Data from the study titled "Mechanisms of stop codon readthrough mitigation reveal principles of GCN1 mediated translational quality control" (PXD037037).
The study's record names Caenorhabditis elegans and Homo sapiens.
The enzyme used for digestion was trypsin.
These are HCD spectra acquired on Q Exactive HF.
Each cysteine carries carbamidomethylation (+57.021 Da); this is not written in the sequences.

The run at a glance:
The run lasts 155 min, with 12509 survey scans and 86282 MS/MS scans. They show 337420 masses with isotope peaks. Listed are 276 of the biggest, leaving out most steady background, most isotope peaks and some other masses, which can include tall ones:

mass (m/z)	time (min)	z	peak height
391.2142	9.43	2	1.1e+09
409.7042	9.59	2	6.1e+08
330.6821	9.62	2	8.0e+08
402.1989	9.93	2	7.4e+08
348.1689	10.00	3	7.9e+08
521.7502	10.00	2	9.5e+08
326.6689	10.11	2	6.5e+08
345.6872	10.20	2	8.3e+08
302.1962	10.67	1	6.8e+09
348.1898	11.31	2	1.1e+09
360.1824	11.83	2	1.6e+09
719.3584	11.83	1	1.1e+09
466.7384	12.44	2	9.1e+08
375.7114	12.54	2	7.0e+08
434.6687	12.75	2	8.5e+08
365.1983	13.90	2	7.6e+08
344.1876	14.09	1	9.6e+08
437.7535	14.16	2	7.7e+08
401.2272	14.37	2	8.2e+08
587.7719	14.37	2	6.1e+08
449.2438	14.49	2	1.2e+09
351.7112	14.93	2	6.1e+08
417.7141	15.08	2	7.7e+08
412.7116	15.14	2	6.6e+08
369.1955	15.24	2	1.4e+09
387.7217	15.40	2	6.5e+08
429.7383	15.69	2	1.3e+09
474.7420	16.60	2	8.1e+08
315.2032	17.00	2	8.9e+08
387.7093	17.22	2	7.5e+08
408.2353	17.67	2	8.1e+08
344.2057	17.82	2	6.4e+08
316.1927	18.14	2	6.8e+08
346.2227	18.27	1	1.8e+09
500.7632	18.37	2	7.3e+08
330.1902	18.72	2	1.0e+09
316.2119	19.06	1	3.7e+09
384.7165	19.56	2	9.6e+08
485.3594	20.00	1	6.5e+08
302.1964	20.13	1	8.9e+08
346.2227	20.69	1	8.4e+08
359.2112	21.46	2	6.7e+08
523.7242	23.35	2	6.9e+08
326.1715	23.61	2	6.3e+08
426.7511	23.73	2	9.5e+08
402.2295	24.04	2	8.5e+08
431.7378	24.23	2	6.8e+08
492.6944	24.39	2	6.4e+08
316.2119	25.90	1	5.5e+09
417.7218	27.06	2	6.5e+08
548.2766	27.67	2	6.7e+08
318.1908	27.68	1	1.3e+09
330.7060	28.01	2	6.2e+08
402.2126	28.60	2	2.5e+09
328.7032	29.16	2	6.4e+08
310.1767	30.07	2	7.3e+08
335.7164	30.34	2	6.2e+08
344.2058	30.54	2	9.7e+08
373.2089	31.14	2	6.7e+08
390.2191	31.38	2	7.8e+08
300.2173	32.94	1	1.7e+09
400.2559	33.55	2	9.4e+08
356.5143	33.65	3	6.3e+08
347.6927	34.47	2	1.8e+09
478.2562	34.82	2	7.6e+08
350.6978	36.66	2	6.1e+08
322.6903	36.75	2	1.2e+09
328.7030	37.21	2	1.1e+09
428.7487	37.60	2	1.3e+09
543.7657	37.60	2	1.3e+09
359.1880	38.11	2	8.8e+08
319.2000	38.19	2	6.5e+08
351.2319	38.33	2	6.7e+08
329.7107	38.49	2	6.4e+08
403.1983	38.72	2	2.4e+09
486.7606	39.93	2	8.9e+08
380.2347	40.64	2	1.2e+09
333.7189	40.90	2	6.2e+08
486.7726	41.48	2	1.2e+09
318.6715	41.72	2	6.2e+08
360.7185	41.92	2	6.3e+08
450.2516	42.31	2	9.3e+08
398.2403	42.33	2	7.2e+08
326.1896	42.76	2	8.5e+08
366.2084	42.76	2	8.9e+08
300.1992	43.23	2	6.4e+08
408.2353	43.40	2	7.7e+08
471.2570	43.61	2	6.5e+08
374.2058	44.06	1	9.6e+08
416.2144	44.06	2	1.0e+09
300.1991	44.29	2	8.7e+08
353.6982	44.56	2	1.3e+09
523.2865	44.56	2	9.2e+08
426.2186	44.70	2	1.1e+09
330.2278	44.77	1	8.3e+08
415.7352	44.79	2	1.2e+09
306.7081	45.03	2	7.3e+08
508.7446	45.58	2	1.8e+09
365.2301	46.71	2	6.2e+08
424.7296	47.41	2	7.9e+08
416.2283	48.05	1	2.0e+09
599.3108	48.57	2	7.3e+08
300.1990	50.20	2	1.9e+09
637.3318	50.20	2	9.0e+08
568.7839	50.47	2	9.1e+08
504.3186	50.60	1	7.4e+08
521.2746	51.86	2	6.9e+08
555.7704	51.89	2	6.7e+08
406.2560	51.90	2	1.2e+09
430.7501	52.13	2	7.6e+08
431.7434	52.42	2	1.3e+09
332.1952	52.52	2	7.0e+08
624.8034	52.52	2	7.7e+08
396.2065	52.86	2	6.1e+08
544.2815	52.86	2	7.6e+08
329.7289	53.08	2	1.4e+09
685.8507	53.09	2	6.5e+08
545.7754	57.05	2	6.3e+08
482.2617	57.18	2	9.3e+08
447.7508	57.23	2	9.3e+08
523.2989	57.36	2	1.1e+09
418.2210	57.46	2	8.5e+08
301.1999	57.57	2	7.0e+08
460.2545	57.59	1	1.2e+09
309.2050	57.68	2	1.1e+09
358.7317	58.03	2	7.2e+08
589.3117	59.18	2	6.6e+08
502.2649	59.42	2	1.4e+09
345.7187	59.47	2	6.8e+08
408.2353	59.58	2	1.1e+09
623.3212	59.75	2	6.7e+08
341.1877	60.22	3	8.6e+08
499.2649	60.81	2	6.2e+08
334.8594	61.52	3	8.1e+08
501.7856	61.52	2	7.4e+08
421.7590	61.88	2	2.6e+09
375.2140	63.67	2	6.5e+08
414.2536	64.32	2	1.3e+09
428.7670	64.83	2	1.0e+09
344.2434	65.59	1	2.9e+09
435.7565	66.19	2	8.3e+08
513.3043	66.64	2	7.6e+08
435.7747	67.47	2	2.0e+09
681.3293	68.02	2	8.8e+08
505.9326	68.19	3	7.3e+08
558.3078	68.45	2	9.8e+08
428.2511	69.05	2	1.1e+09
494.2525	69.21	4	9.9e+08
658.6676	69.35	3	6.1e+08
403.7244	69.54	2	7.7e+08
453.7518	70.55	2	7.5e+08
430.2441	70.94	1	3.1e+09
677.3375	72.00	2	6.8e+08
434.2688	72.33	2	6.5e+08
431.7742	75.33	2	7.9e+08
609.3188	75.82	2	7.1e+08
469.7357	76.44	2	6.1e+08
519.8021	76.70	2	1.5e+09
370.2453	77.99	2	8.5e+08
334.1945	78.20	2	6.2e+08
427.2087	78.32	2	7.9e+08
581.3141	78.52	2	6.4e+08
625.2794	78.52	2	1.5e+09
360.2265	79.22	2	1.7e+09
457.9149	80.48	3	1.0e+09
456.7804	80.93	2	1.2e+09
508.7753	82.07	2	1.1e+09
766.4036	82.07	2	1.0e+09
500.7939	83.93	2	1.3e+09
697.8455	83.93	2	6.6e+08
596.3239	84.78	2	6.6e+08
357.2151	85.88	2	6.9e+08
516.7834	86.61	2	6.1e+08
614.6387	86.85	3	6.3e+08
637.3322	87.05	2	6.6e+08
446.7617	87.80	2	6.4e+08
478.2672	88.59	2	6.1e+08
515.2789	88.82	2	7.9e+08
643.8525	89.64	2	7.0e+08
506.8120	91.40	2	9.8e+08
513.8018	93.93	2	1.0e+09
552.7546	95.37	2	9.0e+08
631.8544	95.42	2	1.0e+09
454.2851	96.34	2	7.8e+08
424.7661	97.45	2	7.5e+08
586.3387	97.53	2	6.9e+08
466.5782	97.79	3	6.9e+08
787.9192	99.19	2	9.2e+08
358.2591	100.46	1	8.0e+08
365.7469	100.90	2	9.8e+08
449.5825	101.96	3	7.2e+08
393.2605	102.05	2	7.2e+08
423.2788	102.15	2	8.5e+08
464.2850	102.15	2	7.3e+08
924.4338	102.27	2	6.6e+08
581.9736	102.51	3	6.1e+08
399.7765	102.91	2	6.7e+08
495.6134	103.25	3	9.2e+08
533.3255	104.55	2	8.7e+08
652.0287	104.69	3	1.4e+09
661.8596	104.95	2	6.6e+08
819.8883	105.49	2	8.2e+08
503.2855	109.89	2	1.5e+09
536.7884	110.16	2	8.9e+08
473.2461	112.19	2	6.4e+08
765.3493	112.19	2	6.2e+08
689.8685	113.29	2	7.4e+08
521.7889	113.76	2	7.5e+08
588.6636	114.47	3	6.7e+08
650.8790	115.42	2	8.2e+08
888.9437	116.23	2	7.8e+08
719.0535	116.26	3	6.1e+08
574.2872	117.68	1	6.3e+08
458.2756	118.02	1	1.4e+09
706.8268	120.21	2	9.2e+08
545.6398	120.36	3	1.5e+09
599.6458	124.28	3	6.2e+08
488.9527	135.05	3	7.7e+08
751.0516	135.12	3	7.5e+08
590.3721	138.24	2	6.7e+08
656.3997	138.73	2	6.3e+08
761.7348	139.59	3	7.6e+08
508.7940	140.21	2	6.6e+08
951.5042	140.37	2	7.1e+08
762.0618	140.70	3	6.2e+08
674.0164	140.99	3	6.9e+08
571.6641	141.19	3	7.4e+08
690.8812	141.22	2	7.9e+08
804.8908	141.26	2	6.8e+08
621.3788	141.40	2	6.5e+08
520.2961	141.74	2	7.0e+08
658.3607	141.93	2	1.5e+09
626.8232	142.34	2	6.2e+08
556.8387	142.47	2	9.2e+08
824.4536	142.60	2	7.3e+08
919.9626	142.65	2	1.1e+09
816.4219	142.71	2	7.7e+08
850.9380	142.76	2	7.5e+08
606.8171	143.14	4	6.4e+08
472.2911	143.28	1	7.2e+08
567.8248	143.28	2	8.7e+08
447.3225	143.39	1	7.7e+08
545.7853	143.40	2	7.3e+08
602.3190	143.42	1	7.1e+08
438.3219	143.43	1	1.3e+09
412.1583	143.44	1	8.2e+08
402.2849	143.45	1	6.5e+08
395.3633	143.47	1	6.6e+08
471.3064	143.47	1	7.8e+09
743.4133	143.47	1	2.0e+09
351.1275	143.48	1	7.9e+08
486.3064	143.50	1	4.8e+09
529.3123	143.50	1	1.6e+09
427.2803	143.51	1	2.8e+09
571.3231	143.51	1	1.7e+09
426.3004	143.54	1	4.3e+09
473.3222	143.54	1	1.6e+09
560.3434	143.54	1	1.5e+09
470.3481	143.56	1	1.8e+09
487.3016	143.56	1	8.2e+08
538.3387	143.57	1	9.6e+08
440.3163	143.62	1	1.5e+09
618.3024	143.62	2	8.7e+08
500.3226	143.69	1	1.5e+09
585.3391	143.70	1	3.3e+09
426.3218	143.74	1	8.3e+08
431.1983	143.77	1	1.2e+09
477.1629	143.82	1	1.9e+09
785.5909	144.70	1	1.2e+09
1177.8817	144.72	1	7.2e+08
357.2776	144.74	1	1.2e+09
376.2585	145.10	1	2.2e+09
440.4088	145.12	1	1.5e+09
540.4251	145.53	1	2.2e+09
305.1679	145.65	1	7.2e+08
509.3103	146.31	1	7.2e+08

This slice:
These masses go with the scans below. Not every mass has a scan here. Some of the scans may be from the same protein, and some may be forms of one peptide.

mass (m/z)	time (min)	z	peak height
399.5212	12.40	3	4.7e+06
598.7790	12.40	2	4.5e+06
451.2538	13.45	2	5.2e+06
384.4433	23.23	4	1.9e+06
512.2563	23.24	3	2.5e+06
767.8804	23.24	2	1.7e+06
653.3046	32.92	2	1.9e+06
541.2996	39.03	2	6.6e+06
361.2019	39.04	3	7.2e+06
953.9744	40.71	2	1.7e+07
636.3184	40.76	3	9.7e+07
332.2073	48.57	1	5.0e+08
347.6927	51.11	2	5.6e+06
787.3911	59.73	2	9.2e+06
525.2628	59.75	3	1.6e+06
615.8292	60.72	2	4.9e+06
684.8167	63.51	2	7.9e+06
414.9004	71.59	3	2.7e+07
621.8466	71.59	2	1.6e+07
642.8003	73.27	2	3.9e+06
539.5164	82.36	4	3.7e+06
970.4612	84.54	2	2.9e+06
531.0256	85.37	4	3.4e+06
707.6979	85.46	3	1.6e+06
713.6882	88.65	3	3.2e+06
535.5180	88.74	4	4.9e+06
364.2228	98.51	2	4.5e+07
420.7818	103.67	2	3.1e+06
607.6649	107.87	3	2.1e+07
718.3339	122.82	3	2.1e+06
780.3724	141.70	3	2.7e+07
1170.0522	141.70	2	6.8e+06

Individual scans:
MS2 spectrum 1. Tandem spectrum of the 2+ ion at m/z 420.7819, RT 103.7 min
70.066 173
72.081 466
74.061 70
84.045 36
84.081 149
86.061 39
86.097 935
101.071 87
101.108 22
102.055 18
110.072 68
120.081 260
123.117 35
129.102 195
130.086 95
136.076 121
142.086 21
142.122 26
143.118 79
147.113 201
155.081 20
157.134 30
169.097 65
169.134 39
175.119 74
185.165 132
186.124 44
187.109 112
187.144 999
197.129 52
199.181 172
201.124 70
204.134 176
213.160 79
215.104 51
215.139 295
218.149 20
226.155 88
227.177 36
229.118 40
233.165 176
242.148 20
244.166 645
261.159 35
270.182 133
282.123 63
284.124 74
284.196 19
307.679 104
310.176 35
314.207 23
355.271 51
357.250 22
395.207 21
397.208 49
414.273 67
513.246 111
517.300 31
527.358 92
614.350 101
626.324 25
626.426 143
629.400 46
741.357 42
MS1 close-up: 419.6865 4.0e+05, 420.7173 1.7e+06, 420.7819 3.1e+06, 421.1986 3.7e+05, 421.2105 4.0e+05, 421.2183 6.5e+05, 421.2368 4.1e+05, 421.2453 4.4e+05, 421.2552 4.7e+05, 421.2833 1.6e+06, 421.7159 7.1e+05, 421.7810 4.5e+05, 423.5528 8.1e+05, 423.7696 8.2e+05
Candidate: TLVLGLPK (very high, 99%)
Fragment assignments:
- 147.113: y1
- 244.166: y2
- 357.250: y3
- 414.273: y4
- 527.358: y5
- 626.426: y6
- 215.139: b2
- 314.207: b3
- 129.102: y1-H2O
- 130.086: y1-NH3
- 226.155: y2-H2O
- 197.129: b2-H2O
- 74.061: a1
- 187.144: a2
- 185.165: internal LV-CO
- 213.160: internal LV
- 270.182: internal VLG
- 284.196: internal LGL
- 70.066: imm(P)
- 72.081: imm(V)
- 84.081: imm(K-NH3)
- 86.097: imm(L/I)
- 101.108: imm(K)

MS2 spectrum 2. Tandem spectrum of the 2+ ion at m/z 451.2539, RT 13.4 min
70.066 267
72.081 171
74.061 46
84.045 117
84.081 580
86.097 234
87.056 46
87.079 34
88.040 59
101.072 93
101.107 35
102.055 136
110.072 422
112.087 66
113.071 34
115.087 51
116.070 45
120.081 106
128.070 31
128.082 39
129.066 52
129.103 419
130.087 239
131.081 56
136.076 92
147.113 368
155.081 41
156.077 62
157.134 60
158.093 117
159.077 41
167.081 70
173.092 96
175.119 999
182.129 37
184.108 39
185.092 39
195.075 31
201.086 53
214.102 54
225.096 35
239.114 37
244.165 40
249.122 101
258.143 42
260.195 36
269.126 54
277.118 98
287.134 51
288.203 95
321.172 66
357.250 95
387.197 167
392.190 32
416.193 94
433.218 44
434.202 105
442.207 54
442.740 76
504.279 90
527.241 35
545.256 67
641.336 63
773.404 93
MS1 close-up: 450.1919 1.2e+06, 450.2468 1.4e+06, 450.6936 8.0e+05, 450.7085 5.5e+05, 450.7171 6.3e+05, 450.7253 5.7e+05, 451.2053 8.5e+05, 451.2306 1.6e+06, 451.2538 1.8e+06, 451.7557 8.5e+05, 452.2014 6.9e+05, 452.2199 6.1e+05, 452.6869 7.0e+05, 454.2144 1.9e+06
Candidate: KGEETPLK (very high, 98%)
Fragment assignments:
- 147.113: y1
- 260.195: y2
- 357.250: y3
- 773.404: y7
- 545.256: b5
- 129.103: y1-H2O
- 130.087: y1-NH3
- 527.241: b5-H2O
- 101.107: a1
- 442.740: parent-NH3(2+)
- 70.066: imm(P)
- 74.061: imm(T)
- 84.045: imm(E-H2O)
- 84.081: imm(K-NH3)
- 86.097: imm(L/I)
- 102.055: imm(E)

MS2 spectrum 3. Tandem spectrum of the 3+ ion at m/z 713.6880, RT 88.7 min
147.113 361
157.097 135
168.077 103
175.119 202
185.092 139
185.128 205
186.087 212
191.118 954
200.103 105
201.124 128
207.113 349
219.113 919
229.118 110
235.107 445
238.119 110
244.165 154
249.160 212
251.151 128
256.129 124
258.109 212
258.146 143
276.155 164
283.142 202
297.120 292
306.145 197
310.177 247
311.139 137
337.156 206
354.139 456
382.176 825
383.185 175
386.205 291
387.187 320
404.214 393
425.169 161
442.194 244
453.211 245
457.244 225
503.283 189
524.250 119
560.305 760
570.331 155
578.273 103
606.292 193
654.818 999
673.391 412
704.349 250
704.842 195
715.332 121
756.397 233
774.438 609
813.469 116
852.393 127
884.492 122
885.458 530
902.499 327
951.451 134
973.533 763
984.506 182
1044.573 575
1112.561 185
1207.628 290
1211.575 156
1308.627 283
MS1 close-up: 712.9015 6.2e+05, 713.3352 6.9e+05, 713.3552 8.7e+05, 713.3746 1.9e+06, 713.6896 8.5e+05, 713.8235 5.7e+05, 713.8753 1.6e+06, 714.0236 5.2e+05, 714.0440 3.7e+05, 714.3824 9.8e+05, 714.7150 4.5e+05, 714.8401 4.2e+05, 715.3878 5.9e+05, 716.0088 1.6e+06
Candidate: LYPSAADIPPYVHHGTMNR (high, 90%)
Fragment assignments:
- 175.119: y1
- 578.273: y5
- 715.332: y6
- 852.393: y7
- 951.451: y8
- 1211.575: y10
- 606.292: y10(2+)
- 1308.627: y11
- 654.818: y11(2+)
- 249.160: a2

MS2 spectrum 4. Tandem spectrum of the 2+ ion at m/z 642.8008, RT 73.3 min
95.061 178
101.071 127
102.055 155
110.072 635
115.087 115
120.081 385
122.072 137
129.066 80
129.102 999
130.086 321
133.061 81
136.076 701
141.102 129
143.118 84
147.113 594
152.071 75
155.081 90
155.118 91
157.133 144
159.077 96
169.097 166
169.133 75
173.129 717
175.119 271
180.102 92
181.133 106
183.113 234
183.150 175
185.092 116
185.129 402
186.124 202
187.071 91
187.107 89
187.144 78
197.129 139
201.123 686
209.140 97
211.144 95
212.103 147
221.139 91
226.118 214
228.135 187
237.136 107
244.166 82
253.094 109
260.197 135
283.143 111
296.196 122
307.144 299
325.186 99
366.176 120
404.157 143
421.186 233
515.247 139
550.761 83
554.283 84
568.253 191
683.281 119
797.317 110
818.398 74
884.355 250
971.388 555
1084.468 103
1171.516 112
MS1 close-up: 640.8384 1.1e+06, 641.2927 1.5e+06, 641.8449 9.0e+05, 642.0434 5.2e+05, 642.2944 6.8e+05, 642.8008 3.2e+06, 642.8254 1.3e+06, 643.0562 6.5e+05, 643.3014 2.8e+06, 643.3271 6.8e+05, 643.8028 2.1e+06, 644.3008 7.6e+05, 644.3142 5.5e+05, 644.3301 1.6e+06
Candidate: LSISSNDFNCK (very high, 99%)
Fragment assignments:
- 147.113: y1
- 307.144: y2
- 421.186: y3
- 568.253: y4
- 683.281: y5
- 797.317: y6
- 884.355: y7
- 971.388: y8
- 1084.468: y9
- 1171.516: y10
- 201.123: b2
- 129.102: y1-H2O
- 130.086: y1-NH3
- 404.157: y3-NH3
- 183.113: b2-H2O
- 296.196: b3-H2O
- 173.129: a2
- 120.081: imm(F)

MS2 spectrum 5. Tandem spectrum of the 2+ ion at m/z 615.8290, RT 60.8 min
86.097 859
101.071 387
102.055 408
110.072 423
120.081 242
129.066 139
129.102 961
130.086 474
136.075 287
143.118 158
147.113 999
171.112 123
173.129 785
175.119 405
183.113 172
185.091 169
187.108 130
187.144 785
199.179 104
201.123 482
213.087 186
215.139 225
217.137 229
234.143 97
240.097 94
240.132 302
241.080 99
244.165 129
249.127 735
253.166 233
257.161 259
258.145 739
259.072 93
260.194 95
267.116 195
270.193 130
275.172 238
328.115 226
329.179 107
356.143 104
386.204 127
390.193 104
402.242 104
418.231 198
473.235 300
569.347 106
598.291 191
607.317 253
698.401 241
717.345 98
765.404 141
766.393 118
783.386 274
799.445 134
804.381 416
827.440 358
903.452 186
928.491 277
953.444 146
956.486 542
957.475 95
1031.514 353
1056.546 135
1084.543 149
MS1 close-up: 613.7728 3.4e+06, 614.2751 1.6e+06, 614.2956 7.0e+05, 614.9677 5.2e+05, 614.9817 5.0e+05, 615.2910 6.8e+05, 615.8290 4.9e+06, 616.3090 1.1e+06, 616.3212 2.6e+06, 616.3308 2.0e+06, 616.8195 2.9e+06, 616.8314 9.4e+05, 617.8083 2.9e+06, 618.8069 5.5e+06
Candidate: IRLWEEEQK (low, 55%) / IRIWEEEQK (low, 40%)
These differ only by I and L, which have the same mass.
Fragment assignments (first sequence):
- 147.113: y1
- 275.172: y2
- 270.193: b2
- 698.401: b5
- 827.440: b6
- 956.486: b7
- 1084.543: b8
- 129.102: y1-H2O
- 130.086: y1-NH3
- 257.161: y2-H2O
- 258.145: y2-NH3
- 386.204: y3-H2O
- 253.166: b2-NH3
- 799.445: a6
- 928.491: a7
- 1056.546: a8
- 607.317: parent-NH3(2+)
- 86.097: imm(L/I)
- 101.071: imm(Q)
- 102.055: imm(E)

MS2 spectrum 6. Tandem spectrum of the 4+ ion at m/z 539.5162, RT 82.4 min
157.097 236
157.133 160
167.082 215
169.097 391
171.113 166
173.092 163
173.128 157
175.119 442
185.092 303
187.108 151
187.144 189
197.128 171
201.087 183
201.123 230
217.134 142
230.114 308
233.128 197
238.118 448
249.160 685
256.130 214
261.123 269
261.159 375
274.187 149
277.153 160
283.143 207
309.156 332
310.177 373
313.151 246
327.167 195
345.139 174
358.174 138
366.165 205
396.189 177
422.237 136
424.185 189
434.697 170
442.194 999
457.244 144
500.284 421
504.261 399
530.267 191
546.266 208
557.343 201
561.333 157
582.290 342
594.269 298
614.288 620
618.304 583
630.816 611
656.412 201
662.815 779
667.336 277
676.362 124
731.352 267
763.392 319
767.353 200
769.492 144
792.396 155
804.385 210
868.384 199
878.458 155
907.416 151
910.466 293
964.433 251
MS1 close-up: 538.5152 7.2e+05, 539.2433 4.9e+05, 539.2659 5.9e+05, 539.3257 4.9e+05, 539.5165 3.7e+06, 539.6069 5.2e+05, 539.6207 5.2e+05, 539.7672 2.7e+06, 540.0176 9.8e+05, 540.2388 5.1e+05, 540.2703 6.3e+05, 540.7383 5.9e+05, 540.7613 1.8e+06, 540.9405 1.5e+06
Relative to scan 3, this peptide measures about 15.99 Da heavier. Shared peaks include scan 3's y1. Moved by the same mass, divided by the ion's charge: scan 3's y5 to 594.269, y7 to 868.384, y10(2+) to 614.288, y11(2+) to 662.815.
Candidate: LYPSAADIPPYVHHGTM(+15.99)NR (high, 90%)
Fragment assignments:
- 175.119: y1
- 594.269: y5
- 366.165: y6(2+)
- 868.384: y7
- 434.697: y7(2+)
- 614.288: y10(2+)
- 662.815: y11(2+)
- 277.153: b2
- 530.267: y5-CH4SO
- 804.385: y7-CH4SO
- 582.290: y10-CH4SO(2+)
- 630.816: y11-CH4SO(2+)
- 910.466: b9-H2O
- 249.160: a2
- 230.114: internal SAA
- 238.118: internal PSA-H2O
- 256.130: internal PSA
- 327.167: internal PSAA
- 345.139: internal SAAD
- 358.174: internal PPY
- 442.194: internal PSAAD
- 457.244: internal PPYV

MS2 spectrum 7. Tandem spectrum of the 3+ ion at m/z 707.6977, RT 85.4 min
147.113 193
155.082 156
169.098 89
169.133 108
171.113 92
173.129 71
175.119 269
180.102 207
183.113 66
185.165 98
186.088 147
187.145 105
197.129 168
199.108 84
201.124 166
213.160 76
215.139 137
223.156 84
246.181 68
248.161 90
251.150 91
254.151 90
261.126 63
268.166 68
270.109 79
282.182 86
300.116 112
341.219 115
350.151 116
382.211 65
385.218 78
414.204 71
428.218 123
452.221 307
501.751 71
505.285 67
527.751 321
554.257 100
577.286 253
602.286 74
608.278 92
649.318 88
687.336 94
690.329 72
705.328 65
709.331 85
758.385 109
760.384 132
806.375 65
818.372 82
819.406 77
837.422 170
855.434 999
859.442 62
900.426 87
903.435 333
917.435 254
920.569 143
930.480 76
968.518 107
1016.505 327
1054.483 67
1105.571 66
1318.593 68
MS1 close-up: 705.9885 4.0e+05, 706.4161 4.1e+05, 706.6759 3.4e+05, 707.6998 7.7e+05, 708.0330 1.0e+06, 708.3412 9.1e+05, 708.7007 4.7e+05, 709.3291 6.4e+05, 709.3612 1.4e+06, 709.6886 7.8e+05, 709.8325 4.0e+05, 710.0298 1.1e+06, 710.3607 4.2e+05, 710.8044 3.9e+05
Candidate: VPGINGDTYVHIPAGTGSHTK (very high, 99%)
Fragment assignments:
- 147.113: y1
- 248.161: y2
- 385.218: y3
- 687.336: y7
- 758.385: y8
- 855.434: y9
- 428.218: y9(2+)
- 968.518: y10
- 1105.571: y11
- 197.129: b2
- 254.151: b3
- 917.435: b9
- 1016.505: b10
- 577.286: b11(2+)
- 837.422: y9-H2O
- 169.133: a2
- 268.166: internal PGI
- 282.182: internal IPA
- 382.211: internal PGIN
- 554.257: internal PGINGD

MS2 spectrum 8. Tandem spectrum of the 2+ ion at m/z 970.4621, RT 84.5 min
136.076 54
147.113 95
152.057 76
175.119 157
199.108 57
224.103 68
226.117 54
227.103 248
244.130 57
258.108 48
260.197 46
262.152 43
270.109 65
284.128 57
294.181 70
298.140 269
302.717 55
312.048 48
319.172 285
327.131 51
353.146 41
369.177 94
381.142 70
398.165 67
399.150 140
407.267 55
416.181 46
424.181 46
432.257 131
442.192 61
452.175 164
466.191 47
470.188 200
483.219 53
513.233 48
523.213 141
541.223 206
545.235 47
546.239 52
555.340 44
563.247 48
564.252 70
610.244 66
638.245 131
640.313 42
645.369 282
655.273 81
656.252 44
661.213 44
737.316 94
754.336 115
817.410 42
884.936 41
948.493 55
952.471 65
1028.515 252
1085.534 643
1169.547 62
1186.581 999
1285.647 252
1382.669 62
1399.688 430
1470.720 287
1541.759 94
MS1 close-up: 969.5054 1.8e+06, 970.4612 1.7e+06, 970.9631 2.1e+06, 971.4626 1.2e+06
Candidate: N(+0.98)GPEAANVTGPNGDNVIGSR (high, 95%)
Fragment assignments:
- 175.119: y1
- 262.152: y2
- 319.172: y3
- 432.257: y4
- 645.369: y6
- 817.410: y8
- 1028.515: y10
- 1085.534: y11
- 1186.581: y12
- 1285.647: y13
- 1399.688: y14
- 1470.720: y15
- 1541.759: y16
- 270.109: b3
- 399.150: b4
- 470.188: b5
- 541.223: b6
- 655.273: b7
- 754.336: b8
- 1169.547: y12-NH3
- 1382.669: y14-NH3
- 381.142: b4-H2O
- 452.175: b5-H2O
- 523.213: b6-H2O
- 638.245: b7-NH3
- 737.316: b8-NH3
- 442.192: a5
- 513.233: a6
- 199.108: internal PE-CO
- 227.103: internal PE
- 298.140: internal PEA
- 369.177: internal PEAA
- 483.219: internal PEAAN

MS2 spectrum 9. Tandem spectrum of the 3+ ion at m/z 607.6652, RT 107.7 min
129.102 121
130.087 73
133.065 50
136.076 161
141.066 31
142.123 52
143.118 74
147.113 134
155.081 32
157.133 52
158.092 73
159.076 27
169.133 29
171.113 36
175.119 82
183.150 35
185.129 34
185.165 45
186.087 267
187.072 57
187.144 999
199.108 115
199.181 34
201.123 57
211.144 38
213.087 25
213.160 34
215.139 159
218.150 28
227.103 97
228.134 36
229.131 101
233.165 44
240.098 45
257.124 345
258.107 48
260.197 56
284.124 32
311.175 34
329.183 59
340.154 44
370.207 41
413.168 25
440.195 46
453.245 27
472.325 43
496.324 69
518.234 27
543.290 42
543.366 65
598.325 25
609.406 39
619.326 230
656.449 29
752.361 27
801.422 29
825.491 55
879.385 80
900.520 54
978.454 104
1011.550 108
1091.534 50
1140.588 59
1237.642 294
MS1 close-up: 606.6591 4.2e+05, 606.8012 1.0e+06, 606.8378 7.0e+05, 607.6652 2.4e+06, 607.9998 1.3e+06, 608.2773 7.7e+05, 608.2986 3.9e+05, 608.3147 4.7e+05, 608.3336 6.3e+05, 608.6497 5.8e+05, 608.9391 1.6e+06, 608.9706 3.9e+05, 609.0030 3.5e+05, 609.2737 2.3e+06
Candidate: TINAALPEGESELHVLK (very high, 99%)
Fragment assignments:
- 147.113: y1
- 260.197: y2
- 496.324: y4
- 609.406: y5
- 825.491: y7
- 1011.550: y9
- 1140.588: y10
- 1237.642: y11
- 619.326: y11(2+)
- 215.139: b2
- 329.183: b3
- 129.102: y1-H2O
- 130.087: y1-NH3
- 311.175: b3-H2O
- 453.245: b5-H2O
- 187.144: a2
- 157.133: internal AL-CO
- 158.092: internal NA-CO
- 159.076: internal EG-CO
- 183.150: internal LP-CO
- 185.129: internal AL
- 185.165: internal VL-CO
- 186.087: internal NA
- 187.072: internal EG
- 199.108: internal PE-CO
- 211.144: internal LP
- 213.160: internal VL
- 227.103: internal PE
- 228.134: internal IN
- 257.124: internal NAA
- 284.124: internal PEG
- 370.207: internal INAA
- 413.168: internal PEGE

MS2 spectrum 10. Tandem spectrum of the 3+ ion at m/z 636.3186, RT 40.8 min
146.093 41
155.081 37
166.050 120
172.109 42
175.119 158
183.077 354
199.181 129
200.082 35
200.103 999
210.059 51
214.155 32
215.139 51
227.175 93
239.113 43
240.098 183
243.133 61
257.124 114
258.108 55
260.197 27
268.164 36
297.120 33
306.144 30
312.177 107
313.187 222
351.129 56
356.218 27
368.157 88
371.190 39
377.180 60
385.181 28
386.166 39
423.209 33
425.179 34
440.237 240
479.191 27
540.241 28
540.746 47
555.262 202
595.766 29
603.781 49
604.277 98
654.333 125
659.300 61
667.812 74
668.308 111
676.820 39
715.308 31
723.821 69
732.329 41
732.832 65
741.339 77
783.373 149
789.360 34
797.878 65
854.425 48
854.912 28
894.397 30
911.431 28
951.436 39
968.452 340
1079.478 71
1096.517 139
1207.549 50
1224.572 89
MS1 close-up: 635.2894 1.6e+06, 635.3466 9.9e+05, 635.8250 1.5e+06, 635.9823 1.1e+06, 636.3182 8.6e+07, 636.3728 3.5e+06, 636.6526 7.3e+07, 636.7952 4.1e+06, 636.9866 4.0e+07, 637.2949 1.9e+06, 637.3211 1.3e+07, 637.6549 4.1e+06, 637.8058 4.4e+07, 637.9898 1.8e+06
Candidate: AQIIEQQQGQEVDQHR (very high, 99%)
Fragment assignments:
- 175.119: y1
- 312.177: y2
- 440.237: y3
- 555.262: y4
- 654.333: y5
- 783.373: y6
- 911.431: y7
- 968.452: y8
- 1096.517: y9
- 1224.572: y10
- 676.820: y11(2+)
- 741.339: y12(2+)
- 797.878: y13(2+)
- 854.425: y14(2+)
- 200.103: b2
- 313.187: b3
- 423.209: y3-NH3
- 894.397: y7-NH3
- 951.436: y8-NH3
- 1079.478: y9-NH3
- 540.241: y9-NH3(2+)
- 1207.549: y10-NH3
- 603.781: y10-H2O(2+)
- 604.277: y10-NH3(2+)
- 667.812: y11-H2O(2+)
- 668.308: y11-NH3(2+)
- 732.329: y12-H2O(2+)
- 732.832: y12-NH3(2+)
- 789.360: y13-NH3(2+)
- 183.077: b2-NH3
- 172.109: a2
- 199.181: internal II-CO
- 215.139: internal IE-CO
- 227.175: internal II
- 240.098: internal EQ-H2O
- 243.133: internal IE
- 257.124: internal QQ
- 258.108: internal EQ
- 356.218: internal IIE
- 368.157: internal EQQ-H2O
- 371.190: internal IEQ
- 385.181: internal QQQ
- 386.166: internal EQQ

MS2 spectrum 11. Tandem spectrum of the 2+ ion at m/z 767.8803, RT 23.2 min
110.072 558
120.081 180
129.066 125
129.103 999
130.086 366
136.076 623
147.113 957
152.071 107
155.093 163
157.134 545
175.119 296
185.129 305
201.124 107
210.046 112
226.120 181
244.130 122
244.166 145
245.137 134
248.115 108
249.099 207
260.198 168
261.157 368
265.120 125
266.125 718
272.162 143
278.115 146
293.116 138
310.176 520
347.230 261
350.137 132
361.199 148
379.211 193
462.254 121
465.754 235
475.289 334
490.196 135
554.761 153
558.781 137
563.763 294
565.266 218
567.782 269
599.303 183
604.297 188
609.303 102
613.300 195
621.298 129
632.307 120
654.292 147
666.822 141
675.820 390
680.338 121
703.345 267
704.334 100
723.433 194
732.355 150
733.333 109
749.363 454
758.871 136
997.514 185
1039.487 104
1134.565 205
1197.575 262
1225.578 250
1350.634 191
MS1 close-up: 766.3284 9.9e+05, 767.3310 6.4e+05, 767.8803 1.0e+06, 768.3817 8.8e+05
Candidate: AISEHTERDSVYK (very high, 99%)
Fragment assignments:
- 147.113: y1
- 310.176: y2
- 997.514: y8
- 1134.565: y9
- 567.782: y9(2+)
- 632.307: y10(2+)
- 1350.634: y11
- 675.820: y11(2+)
- 732.355: y12(2+)
- 185.129: b2
- 272.162: b3
- 1039.487: b9
- 563.763: b10(2+)
- 1225.578: b11
- 613.300: b11(2+)
- 129.103: y1-H2O
- 130.086: y1-NH3
- 558.781: y9-H2O(2+)
- 666.822: y11-H2O(2+)
- 621.298: b6-H2O
- 554.761: b10-H2O(2+)
- 604.297: b11-H2O(2+)
- 157.134: a2
- 244.166: a3
- 758.871: parent-H2O(2+)
- 201.124: internal IS
- 110.072: imm(H)
- 136.076: imm(Y)

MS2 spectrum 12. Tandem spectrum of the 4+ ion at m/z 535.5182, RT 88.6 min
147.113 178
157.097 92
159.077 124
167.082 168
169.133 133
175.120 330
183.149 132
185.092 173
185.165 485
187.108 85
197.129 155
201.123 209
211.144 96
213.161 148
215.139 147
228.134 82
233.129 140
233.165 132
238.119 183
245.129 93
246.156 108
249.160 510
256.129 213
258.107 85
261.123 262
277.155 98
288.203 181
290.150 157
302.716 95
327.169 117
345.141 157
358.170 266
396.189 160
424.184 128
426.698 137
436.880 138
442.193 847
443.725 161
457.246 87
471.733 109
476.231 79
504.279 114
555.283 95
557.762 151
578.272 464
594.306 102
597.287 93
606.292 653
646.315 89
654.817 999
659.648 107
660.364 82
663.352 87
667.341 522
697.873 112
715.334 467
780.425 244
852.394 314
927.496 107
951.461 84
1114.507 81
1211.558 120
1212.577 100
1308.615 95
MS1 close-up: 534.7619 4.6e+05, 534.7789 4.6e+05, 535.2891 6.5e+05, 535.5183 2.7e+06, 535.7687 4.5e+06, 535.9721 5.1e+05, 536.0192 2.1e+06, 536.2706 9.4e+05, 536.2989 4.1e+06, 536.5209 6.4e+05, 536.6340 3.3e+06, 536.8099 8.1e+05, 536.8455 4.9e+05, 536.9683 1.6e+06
The same neutral mass as scan 3, in a different charge state and at about the same time. Recurring here: scan 3's y5, y6, y7, y8, y10, y10(2+), y11 and y11(2+).
Candidate: LYPSAADIPPYVHHGTMNR (very high, 99%)
Fragment assignments:
- 175.120: y1
- 578.272: y5
- 715.334: y6
- 358.170: y6(2+)
- 852.394: y7
- 426.698: y7(2+)
- 951.461: y8
- 476.231: y8(2+)
- 1114.507: y9
- 557.762: y9(2+)
- 1211.558: y10
- 606.292: y10(2+)
- 1308.615: y11
- 654.817: y11(2+)
- 436.880: y11(3+)
- 277.155: b2
- 597.287: y10-H2O(2+)
- 646.315: y11-NH3(2+)
- 249.160: a2
- 157.097: internal PS-CO
- 159.077: internal SA
- 167.082: internal PS-H2O
- 183.149: internal IP-CO
- 185.092: internal PS
- 211.144: internal IP
- 233.129: internal YP-CO
- 238.119: internal PSA-H2O
- 256.129: internal PSA
- 258.107: internal AAD
- 261.123: internal YP
- 327.169: internal PSAA
- 345.141: internal SAAD
- 442.193: internal PSAAD
- 457.246: internal PPYV
- 594.306: internal PPYVH

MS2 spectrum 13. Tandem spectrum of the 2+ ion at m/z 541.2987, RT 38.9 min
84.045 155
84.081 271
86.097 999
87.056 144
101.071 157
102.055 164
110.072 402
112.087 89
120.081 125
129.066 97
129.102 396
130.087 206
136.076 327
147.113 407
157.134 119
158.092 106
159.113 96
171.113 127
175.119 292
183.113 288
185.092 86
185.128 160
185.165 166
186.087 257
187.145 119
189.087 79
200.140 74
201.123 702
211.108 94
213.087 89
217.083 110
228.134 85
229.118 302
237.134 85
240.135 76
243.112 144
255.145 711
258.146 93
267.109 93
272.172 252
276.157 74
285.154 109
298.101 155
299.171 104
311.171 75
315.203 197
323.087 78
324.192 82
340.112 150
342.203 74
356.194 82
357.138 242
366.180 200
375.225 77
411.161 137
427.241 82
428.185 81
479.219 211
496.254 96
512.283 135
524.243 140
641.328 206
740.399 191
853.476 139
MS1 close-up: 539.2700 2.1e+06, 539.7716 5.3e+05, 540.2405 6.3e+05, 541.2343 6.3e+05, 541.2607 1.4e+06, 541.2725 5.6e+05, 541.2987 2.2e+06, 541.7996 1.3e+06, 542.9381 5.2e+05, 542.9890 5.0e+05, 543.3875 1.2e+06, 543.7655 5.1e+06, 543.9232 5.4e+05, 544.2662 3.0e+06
Candidate: EVLVEHVEK (very high, 99%)
Fragment assignments:
- 147.113: y1
- 276.157: y2
- 375.225: y3
- 512.283: y4
- 641.328: y5
- 740.399: y6
- 853.476: y7
- 427.241: y7(2+)
- 229.118: b2
- 342.203: b3
- 129.102: y1-H2O
- 130.087: y1-NH3
- 258.146: y2-H2O
- 211.108: b2-H2O
- 324.192: b3-H2O
- 102.055: a1
- 201.123: a2
- 366.180: internal VEH
- 84.045: imm(E-H2O)
- 84.081: imm(K-NH3)
- 86.097: imm(L/I)
- 110.072: imm(H)

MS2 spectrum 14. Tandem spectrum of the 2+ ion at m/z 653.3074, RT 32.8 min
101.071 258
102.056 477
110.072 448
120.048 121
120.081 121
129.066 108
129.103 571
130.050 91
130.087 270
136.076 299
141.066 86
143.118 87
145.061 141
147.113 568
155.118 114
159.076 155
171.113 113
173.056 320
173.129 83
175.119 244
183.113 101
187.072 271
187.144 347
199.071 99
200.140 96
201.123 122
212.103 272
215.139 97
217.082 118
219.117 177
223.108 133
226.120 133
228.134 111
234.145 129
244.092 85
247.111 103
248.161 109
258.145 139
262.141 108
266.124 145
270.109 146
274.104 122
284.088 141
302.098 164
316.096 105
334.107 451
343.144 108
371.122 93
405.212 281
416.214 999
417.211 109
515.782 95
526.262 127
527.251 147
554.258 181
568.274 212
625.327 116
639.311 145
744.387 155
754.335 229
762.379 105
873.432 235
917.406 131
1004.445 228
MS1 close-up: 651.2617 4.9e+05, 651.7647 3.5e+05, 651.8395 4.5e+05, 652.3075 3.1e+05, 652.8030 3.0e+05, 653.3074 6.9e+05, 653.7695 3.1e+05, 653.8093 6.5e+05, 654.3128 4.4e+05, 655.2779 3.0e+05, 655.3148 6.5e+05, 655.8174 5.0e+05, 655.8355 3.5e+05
Candidate: GEM(+15.99)VETVQPGDK (very high, 99%)
Fragment assignments:
- 147.113: y1
- 262.141: y2
- 416.214: y4
- 744.387: y7
- 873.432: y8
- 187.072: b2
- 334.107: b3
- 129.103: y1-H2O
- 130.087: y1-NH3
- 526.262: y5-H2O
- 527.251: y5-NH3
- 625.327: y6-H2O
- 270.109: b3-CH4SO
- 316.096: b3-H2O
- 159.076: a2
- 101.071: imm(Q)
- 102.056: imm(E)
Probably mixed in: DGESYDAYGNSK (2+, m/z 653.27): b2 173.056, y2 234.145, b3 302.098, y4 405.212, y5 568.274, y6 639.311, y7 754.335, y8 917.406

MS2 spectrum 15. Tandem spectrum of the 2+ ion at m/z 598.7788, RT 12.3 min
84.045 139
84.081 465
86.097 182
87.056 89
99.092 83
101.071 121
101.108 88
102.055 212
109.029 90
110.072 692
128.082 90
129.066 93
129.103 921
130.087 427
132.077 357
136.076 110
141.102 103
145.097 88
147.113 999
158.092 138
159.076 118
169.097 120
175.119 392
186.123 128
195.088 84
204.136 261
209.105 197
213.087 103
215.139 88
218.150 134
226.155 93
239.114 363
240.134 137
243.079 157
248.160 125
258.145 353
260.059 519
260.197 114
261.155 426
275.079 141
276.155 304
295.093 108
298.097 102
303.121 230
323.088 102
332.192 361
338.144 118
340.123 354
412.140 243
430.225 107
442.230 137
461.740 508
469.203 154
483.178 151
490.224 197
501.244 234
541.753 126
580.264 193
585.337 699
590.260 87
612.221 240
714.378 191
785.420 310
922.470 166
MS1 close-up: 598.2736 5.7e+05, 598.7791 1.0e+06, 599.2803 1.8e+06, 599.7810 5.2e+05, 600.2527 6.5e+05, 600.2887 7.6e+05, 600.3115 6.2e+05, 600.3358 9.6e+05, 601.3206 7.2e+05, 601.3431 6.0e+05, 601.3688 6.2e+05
Candidate: NCHAEPGVAGGK (very high, 99%)
Fragment assignments:
- 147.113: y1
- 204.136: y2
- 261.155: y3
- 332.192: y4
- 585.337: y7
- 714.378: y8
- 785.420: y9
- 922.470: y10
- 461.740: y10(2+)
- 541.753: y11(2+)
- 275.079: b2
- 412.140: b3
- 483.178: b4
- 612.221: b5
- 129.103: y1-H2O
- 130.087: y1-NH3
- 186.123: y2-H2O
- 87.056: a1
- 590.260: parent-NH3(2+)
- 101.071: internal AG-CO
- 129.066: internal AG
- 209.105: internal HA
- 298.097: internal CH
- 338.144: internal HAE
- 84.045: imm(E-H2O)
- 84.081: imm(K-NH3)
- 101.108: imm(K)
- 102.055: imm(E)
- 110.072: imm(H)

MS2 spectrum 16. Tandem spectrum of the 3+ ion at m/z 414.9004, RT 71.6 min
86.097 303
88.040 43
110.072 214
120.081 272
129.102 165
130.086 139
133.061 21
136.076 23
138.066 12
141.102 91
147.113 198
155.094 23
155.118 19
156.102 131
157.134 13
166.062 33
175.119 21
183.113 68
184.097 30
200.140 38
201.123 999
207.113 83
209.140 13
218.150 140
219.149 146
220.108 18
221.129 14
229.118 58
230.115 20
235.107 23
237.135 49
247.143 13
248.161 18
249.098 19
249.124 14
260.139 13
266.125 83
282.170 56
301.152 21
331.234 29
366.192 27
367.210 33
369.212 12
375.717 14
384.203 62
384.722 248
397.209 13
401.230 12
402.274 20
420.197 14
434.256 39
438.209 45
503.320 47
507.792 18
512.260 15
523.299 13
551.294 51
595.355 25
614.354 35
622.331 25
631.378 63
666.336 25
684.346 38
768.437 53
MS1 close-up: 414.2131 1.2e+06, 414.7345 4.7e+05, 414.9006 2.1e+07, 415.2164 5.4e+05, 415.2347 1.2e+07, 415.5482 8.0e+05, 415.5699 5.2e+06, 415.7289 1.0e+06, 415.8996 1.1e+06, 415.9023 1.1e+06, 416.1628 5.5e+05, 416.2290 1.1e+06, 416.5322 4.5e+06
Candidate: DIFVHQTAIAK (very high, 99%)
Fragment assignments:
- 147.113: y1
- 218.150: y2
- 331.234: y3
- 402.274: y4
- 503.320: y5
- 631.378: y6
- 768.437: y7
- 384.722: y7(2+)
- 434.256: y8(2+)
- 507.792: y9(2+)
- 229.118: b2
- 129.102: y1-H2O
- 130.086: y1-NH3
- 200.140: y2-H2O
- 614.354: y6-NH3
- 375.717: y7-H2O(2+)
- 88.040: a1
- 201.123: a2
- 209.140: internal VH-CO
- 219.149: internal FV-CO
- 230.115: internal QT
- 237.135: internal VH
- 247.143: internal FV
- 266.125: internal HQ
- 301.152: internal QTA
- 384.203: internal FVH
- 438.209: internal HQTA
- 512.260: internal FVHQ
- 86.097: imm(L/I)
- 110.072: imm(H)
- 120.081: imm(F)

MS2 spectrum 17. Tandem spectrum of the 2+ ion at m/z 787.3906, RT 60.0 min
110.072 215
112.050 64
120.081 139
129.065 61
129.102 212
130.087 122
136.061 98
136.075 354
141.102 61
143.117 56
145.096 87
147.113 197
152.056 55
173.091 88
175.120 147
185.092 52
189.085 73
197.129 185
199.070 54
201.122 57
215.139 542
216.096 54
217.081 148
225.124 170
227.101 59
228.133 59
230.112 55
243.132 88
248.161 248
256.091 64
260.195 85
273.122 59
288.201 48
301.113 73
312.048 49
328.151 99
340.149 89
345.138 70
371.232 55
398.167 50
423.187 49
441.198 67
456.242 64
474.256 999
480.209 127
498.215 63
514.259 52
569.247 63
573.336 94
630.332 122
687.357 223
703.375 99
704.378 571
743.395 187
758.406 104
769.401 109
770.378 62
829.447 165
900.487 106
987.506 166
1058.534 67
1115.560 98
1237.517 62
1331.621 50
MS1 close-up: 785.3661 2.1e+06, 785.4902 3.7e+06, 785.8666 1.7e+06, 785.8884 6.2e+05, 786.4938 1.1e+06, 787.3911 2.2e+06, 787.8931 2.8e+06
Candidate: EIDTGASAAANVPETK (very high, 99%)
Fragment assignments:
- 147.113: y1
- 248.161: y2
- 474.256: y4
- 687.357: y6
- 758.406: y7
- 829.447: y8
- 900.487: y9
- 987.506: y10
- 1058.534: y11
- 1115.560: y12
- 1331.621: y14
- 243.132: b2
- 129.102: y1-H2O
- 130.087: y1-NH3
- 456.242: y4-H2O
- 225.124: b2-H2O
- 340.149: b3-H2O
- 441.198: b4-H2O
- 498.215: b5-H2O
- 569.247: b6-H2O
- 215.139: a2
- 129.065: internal GA
- 189.085: internal DT-CO
- 197.129: internal VP
- 199.070: internal DT-H2O
- 216.096: internal GAS
- 217.081: internal DT
- 227.101: internal PE
- 230.112: internal TGA
- 328.151: internal PET
- 345.138: internal DTGA

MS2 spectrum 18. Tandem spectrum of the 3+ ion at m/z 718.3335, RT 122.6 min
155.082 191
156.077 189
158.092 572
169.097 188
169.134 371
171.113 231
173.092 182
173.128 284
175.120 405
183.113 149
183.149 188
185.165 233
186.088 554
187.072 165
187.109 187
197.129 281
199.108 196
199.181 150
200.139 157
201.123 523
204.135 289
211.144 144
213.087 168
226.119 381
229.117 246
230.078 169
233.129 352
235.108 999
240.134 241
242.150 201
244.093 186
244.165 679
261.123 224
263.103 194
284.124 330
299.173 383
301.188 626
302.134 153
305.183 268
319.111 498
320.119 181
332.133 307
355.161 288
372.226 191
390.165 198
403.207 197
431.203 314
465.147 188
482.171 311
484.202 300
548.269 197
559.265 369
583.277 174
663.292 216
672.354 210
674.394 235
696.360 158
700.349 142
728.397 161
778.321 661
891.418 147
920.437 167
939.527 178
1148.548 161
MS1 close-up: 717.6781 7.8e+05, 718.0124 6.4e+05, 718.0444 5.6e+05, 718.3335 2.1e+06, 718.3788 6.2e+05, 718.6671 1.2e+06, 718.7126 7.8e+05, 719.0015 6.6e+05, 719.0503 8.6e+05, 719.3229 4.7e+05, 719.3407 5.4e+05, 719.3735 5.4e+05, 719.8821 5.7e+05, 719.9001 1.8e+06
Candidate: DFGM(+15.99)RPISLDNIDDNETGK (very high, 99%)
Fragment assignments:
- 204.135: y2
- 305.183: y3
- 548.269: y5
- 663.292: y6
- 778.321: y7
- 891.418: y8
- 263.103: b2
- 320.119: b3
- 920.437: b8
- 1148.548: b10
- 187.109: y2-NH3
- 559.265: b5-CH4SO
- 235.108: a2

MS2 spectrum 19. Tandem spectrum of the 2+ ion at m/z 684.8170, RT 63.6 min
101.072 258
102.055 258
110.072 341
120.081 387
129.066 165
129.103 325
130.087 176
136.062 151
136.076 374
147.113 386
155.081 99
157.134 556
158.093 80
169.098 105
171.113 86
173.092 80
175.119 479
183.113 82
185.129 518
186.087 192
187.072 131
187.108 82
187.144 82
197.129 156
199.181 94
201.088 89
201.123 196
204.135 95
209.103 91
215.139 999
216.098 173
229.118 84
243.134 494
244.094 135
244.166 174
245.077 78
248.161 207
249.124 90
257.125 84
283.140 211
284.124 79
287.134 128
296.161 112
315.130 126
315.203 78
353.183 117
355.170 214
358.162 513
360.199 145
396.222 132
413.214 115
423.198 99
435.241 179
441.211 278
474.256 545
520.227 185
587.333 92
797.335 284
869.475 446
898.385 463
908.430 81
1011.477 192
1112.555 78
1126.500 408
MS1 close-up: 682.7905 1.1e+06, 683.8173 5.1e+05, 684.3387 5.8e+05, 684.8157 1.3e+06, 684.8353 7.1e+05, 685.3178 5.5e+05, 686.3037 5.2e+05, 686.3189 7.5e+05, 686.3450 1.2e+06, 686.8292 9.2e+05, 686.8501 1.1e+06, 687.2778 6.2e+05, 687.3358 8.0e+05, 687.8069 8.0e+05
Candidate: LEDLTNYCGQR (very high, 99%)
Fragment assignments:
- 175.119: y1
- 360.199: y3
- 520.227: y4
- 797.335: y6
- 898.385: y7
- 1011.477: y8
- 1126.500: y9
- 243.134: b2
- 358.162: b3
- 158.093: y1-NH3
- 215.139: a2
- 101.072: imm(Q)
- 102.055: imm(E)
- 136.076: imm(Y)

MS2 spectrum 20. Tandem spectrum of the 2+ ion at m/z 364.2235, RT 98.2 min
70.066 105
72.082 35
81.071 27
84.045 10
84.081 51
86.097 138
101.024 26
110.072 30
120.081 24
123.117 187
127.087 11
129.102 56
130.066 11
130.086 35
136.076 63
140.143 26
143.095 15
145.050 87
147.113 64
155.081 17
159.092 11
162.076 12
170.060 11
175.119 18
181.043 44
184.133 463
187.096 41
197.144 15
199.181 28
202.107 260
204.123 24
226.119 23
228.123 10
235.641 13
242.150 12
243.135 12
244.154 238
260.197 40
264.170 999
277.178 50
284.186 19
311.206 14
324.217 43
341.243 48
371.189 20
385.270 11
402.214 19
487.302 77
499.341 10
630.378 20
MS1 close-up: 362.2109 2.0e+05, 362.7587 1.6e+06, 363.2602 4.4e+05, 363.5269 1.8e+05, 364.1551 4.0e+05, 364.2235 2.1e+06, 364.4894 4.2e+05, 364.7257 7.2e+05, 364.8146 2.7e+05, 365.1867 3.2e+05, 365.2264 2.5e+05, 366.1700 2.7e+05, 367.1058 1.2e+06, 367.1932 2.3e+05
Candidate: PGAIEIK (moderate, 75%)
Fragment assignments:
- 147.113: y1
- 260.197: y2
- 630.378: y6
- 155.081: b2
- 226.119: b3
- 129.102: y1-H2O
- 130.086: y1-NH3
- 127.087: a2
- 70.066: imm(P)
- 84.045: imm(E-H2O)
- 84.081: imm(K-NH3)
- 86.097: imm(L/I)

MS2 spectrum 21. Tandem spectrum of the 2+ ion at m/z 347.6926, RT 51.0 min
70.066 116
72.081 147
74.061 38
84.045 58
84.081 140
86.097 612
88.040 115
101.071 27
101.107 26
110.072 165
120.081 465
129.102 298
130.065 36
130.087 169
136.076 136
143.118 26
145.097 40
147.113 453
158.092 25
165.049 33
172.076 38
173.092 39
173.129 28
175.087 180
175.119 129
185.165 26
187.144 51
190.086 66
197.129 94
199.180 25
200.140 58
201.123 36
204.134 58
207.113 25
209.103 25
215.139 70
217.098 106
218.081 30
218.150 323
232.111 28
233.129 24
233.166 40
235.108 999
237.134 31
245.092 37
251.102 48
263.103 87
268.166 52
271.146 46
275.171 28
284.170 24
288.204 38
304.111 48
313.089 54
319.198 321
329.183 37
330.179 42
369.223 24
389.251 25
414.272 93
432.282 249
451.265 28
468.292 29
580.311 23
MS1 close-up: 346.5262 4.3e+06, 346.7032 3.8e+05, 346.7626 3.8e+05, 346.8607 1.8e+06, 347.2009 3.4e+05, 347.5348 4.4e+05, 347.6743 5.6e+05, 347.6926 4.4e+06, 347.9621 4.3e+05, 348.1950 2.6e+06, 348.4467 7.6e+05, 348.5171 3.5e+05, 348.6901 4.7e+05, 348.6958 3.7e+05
Candidate: not identified

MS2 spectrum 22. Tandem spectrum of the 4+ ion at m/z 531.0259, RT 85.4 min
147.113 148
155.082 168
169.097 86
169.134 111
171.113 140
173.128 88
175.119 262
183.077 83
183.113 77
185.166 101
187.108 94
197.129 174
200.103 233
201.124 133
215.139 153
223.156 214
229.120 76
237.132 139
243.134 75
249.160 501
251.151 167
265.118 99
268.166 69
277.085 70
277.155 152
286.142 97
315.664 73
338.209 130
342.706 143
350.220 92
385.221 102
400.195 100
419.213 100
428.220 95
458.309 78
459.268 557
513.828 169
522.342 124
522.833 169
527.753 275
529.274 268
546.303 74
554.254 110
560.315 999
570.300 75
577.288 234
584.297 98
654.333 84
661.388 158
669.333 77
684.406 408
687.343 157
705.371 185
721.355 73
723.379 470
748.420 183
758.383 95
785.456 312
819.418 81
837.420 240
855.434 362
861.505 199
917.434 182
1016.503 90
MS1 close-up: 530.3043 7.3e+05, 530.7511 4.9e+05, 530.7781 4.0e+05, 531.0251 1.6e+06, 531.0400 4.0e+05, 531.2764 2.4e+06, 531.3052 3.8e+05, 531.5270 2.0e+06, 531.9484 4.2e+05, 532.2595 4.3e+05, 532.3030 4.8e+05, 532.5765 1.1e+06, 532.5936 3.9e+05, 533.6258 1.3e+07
Same neutral mass as scan 7, in a different charge state and at about the same time. Shared peaks include scan 7's b10, b11(2+), y1, y3, y7, y8, y9 and y9(2+).
Candidate: VPGINGDTYVHIPAGTGSHTK (very high, 99%)
Fragment assignments:
- 147.113: y1
- 385.221: y3
- 529.274: y5
- 315.664: y6(2+)
- 687.343: y7
- 758.383: y8
- 855.434: y9
- 428.220: y9(2+)
- 197.129: b2
- 917.434: b9
- 1016.503: b10
- 577.288: b11(2+)
- 669.333: y7-H2O
- 837.420: y9-H2O
- 419.213: y9-H2O(2+)
- 169.134: a2
- 268.166: internal PGI
- 350.220: internal VHI

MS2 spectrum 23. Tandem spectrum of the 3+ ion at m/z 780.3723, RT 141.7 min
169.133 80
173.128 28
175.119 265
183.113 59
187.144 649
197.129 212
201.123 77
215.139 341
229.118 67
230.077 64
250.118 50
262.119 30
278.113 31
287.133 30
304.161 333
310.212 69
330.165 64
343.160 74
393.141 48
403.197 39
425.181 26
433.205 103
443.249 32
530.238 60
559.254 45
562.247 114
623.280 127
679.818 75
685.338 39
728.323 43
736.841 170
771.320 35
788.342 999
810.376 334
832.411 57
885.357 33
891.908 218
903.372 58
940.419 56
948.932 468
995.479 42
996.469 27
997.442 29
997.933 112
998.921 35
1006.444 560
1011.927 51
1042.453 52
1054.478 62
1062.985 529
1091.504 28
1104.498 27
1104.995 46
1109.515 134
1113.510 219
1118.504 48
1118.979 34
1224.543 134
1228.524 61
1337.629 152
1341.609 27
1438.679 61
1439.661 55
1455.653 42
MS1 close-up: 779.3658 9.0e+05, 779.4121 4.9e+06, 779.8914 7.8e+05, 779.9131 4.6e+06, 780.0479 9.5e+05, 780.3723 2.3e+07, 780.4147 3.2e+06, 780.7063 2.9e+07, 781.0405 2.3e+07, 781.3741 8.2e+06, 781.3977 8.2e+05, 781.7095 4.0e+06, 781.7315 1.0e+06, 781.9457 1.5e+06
Candidate: LTLDNYFNLWRDPEEEER (very high, 99%)
Fragment assignments:
- 175.119: y1
- 304.161: y2
- 433.205: y3
- 562.247: y4
- 788.342: y6
- 903.372: y7
- 530.238: y8(2+)
- 623.280: y9(2+)
- 679.818: y10(2+)
- 736.841: y11(2+)
- 810.376: y12(2+)
- 891.908: y13(2+)
- 948.932: y14(2+)
- 1006.444: y15(2+)
- 1062.985: y16(2+)
- 1113.510: y17(2+)
- 215.139: b2
- 443.249: b4
- 287.133: y2-NH3
- 771.320: y6-NH3
- 885.357: y7-H2O
- 1042.453: y8-NH3
- 1228.524: y9-NH3
- 1341.609: y10-NH3
- 1455.653: y11-NH3
- 728.323: y11-NH3(2+)
- 940.419: y14-NH3(2+)
- 997.442: y15-H2O(2+)
- 997.933: y15-NH3(2+)
- 1054.478: y16-NH3(2+)
- 1104.498: y17-H2O(2+)
- 1104.995: y17-NH3(2+)
- 197.129: b2-H2O
- 310.212: b3-H2O
- 187.144: a2
- 201.123: internal LD-CO
- 229.118: internal LD
- 230.077: internal DN
- 250.118: internal NY-CO
- 262.119: internal FN
- 278.113: internal NY
- 330.165: internal TLD
- 343.160: internal LDN
- 393.141: internal DNY
- 425.181: internal NYF

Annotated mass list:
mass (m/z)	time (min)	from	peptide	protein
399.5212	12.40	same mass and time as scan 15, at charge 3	NCHAEPGVAGGK	noah-1
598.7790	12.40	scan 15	NCHAEPGVAGGK	noah-1
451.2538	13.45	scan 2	KGEETPLK	noah-1
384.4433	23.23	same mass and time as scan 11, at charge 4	AISEHTERDSVYK	mcm-6
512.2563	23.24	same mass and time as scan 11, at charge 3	AISEHTERDSVYK	mcm-6
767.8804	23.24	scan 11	AISEHTERDSVYK	mcm-6
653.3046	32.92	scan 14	GEM(+15.99)VETVQPGDK	mcm-6
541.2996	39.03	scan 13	EVLVEHVEK	mcm-6
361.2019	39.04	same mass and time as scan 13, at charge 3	EVLVEHVEK	mcm-6
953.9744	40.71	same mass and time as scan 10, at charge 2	AQIIEQQQGQEVDQHR	taap-1
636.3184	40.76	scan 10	AQIIEQQQGQEVDQHR	taap-1
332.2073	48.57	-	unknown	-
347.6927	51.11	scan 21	unknown	-
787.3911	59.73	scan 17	EIDTGASAAANVPETK	noah-1
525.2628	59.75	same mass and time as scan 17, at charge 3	EIDTGASAAANVPETK	noah-1
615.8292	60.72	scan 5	IRLWEEEQK (I or L uncertain)	cey-2
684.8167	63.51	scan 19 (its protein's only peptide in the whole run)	LEDLTNYCGQR	DUF281 domain-containing protein (B1Q273) (rests on one peptide)
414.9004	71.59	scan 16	DIFVHQTAIAK	cey-2
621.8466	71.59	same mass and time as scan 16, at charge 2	DIFVHQTAIAK	cey-2
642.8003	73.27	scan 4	LSISSNDFNCK	noah-1
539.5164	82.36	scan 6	LYPSAADIPPYVHHGTM(+15.99)NR	taap-1
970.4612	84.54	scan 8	N(+0.98)GPEAANVTGPNGDNVIGSR	cey-2
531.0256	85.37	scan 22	VPGINGDTYVHIPAGTGSHTK	dnj-10
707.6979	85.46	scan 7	VPGINGDTYVHIPAGTGSHTK	dnj-10
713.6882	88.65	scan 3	LYPSAADIPPYVHHGTMNR	taap-1
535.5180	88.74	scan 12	LYPSAADIPPYVHHGTMNR	taap-1
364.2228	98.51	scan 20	PGAIEIK (uncertain)	noah-1, if the peptide is right
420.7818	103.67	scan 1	TLVLGLPK	noah-1
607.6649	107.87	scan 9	TINAALPEGESELHVLK	noah-1
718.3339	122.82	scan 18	DFGM(+15.99)RPISLDNIDDNETGK	noah-1
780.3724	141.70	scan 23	LTLDNYFNLWRDPEEEER	csq-1
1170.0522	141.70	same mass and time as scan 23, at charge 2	LTLDNYFNLWRDPEEEER	csq-1

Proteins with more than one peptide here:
- Scans 1, 2, 4, 9, 15, 17 and 18: 7 peptides of NOmpA Homolog (Drosophila nompA: no mechanoreceptor potential A) (noah-1, Q8T3B7). These scans cover residues 234-244, 398-414, 567-582, 679-705, 710-717 and 853-864 of its 1052 residues. Scan 20 may belong here too.
- Scans 3, 6, 10 and 12: 2 peptides of TAil-Anchored Protein (taap-1, Q21525). These scans cover residues 40-55 and 98-116 of its 161 residues.
- Scans 5, 8 and 16: 3 peptides of CSD domain-containing protein (cey-2, P91306). These scans cover residues 49-57, 90-100 and 126-145 of its 267 residues.
- Scans 11, 13 and 14: 3 peptides of DNA replication licensing factor mcm-6 (mcm-6, P34647). These scans cover residues 229-240, 559-571 and 642-650 of its 810 residues.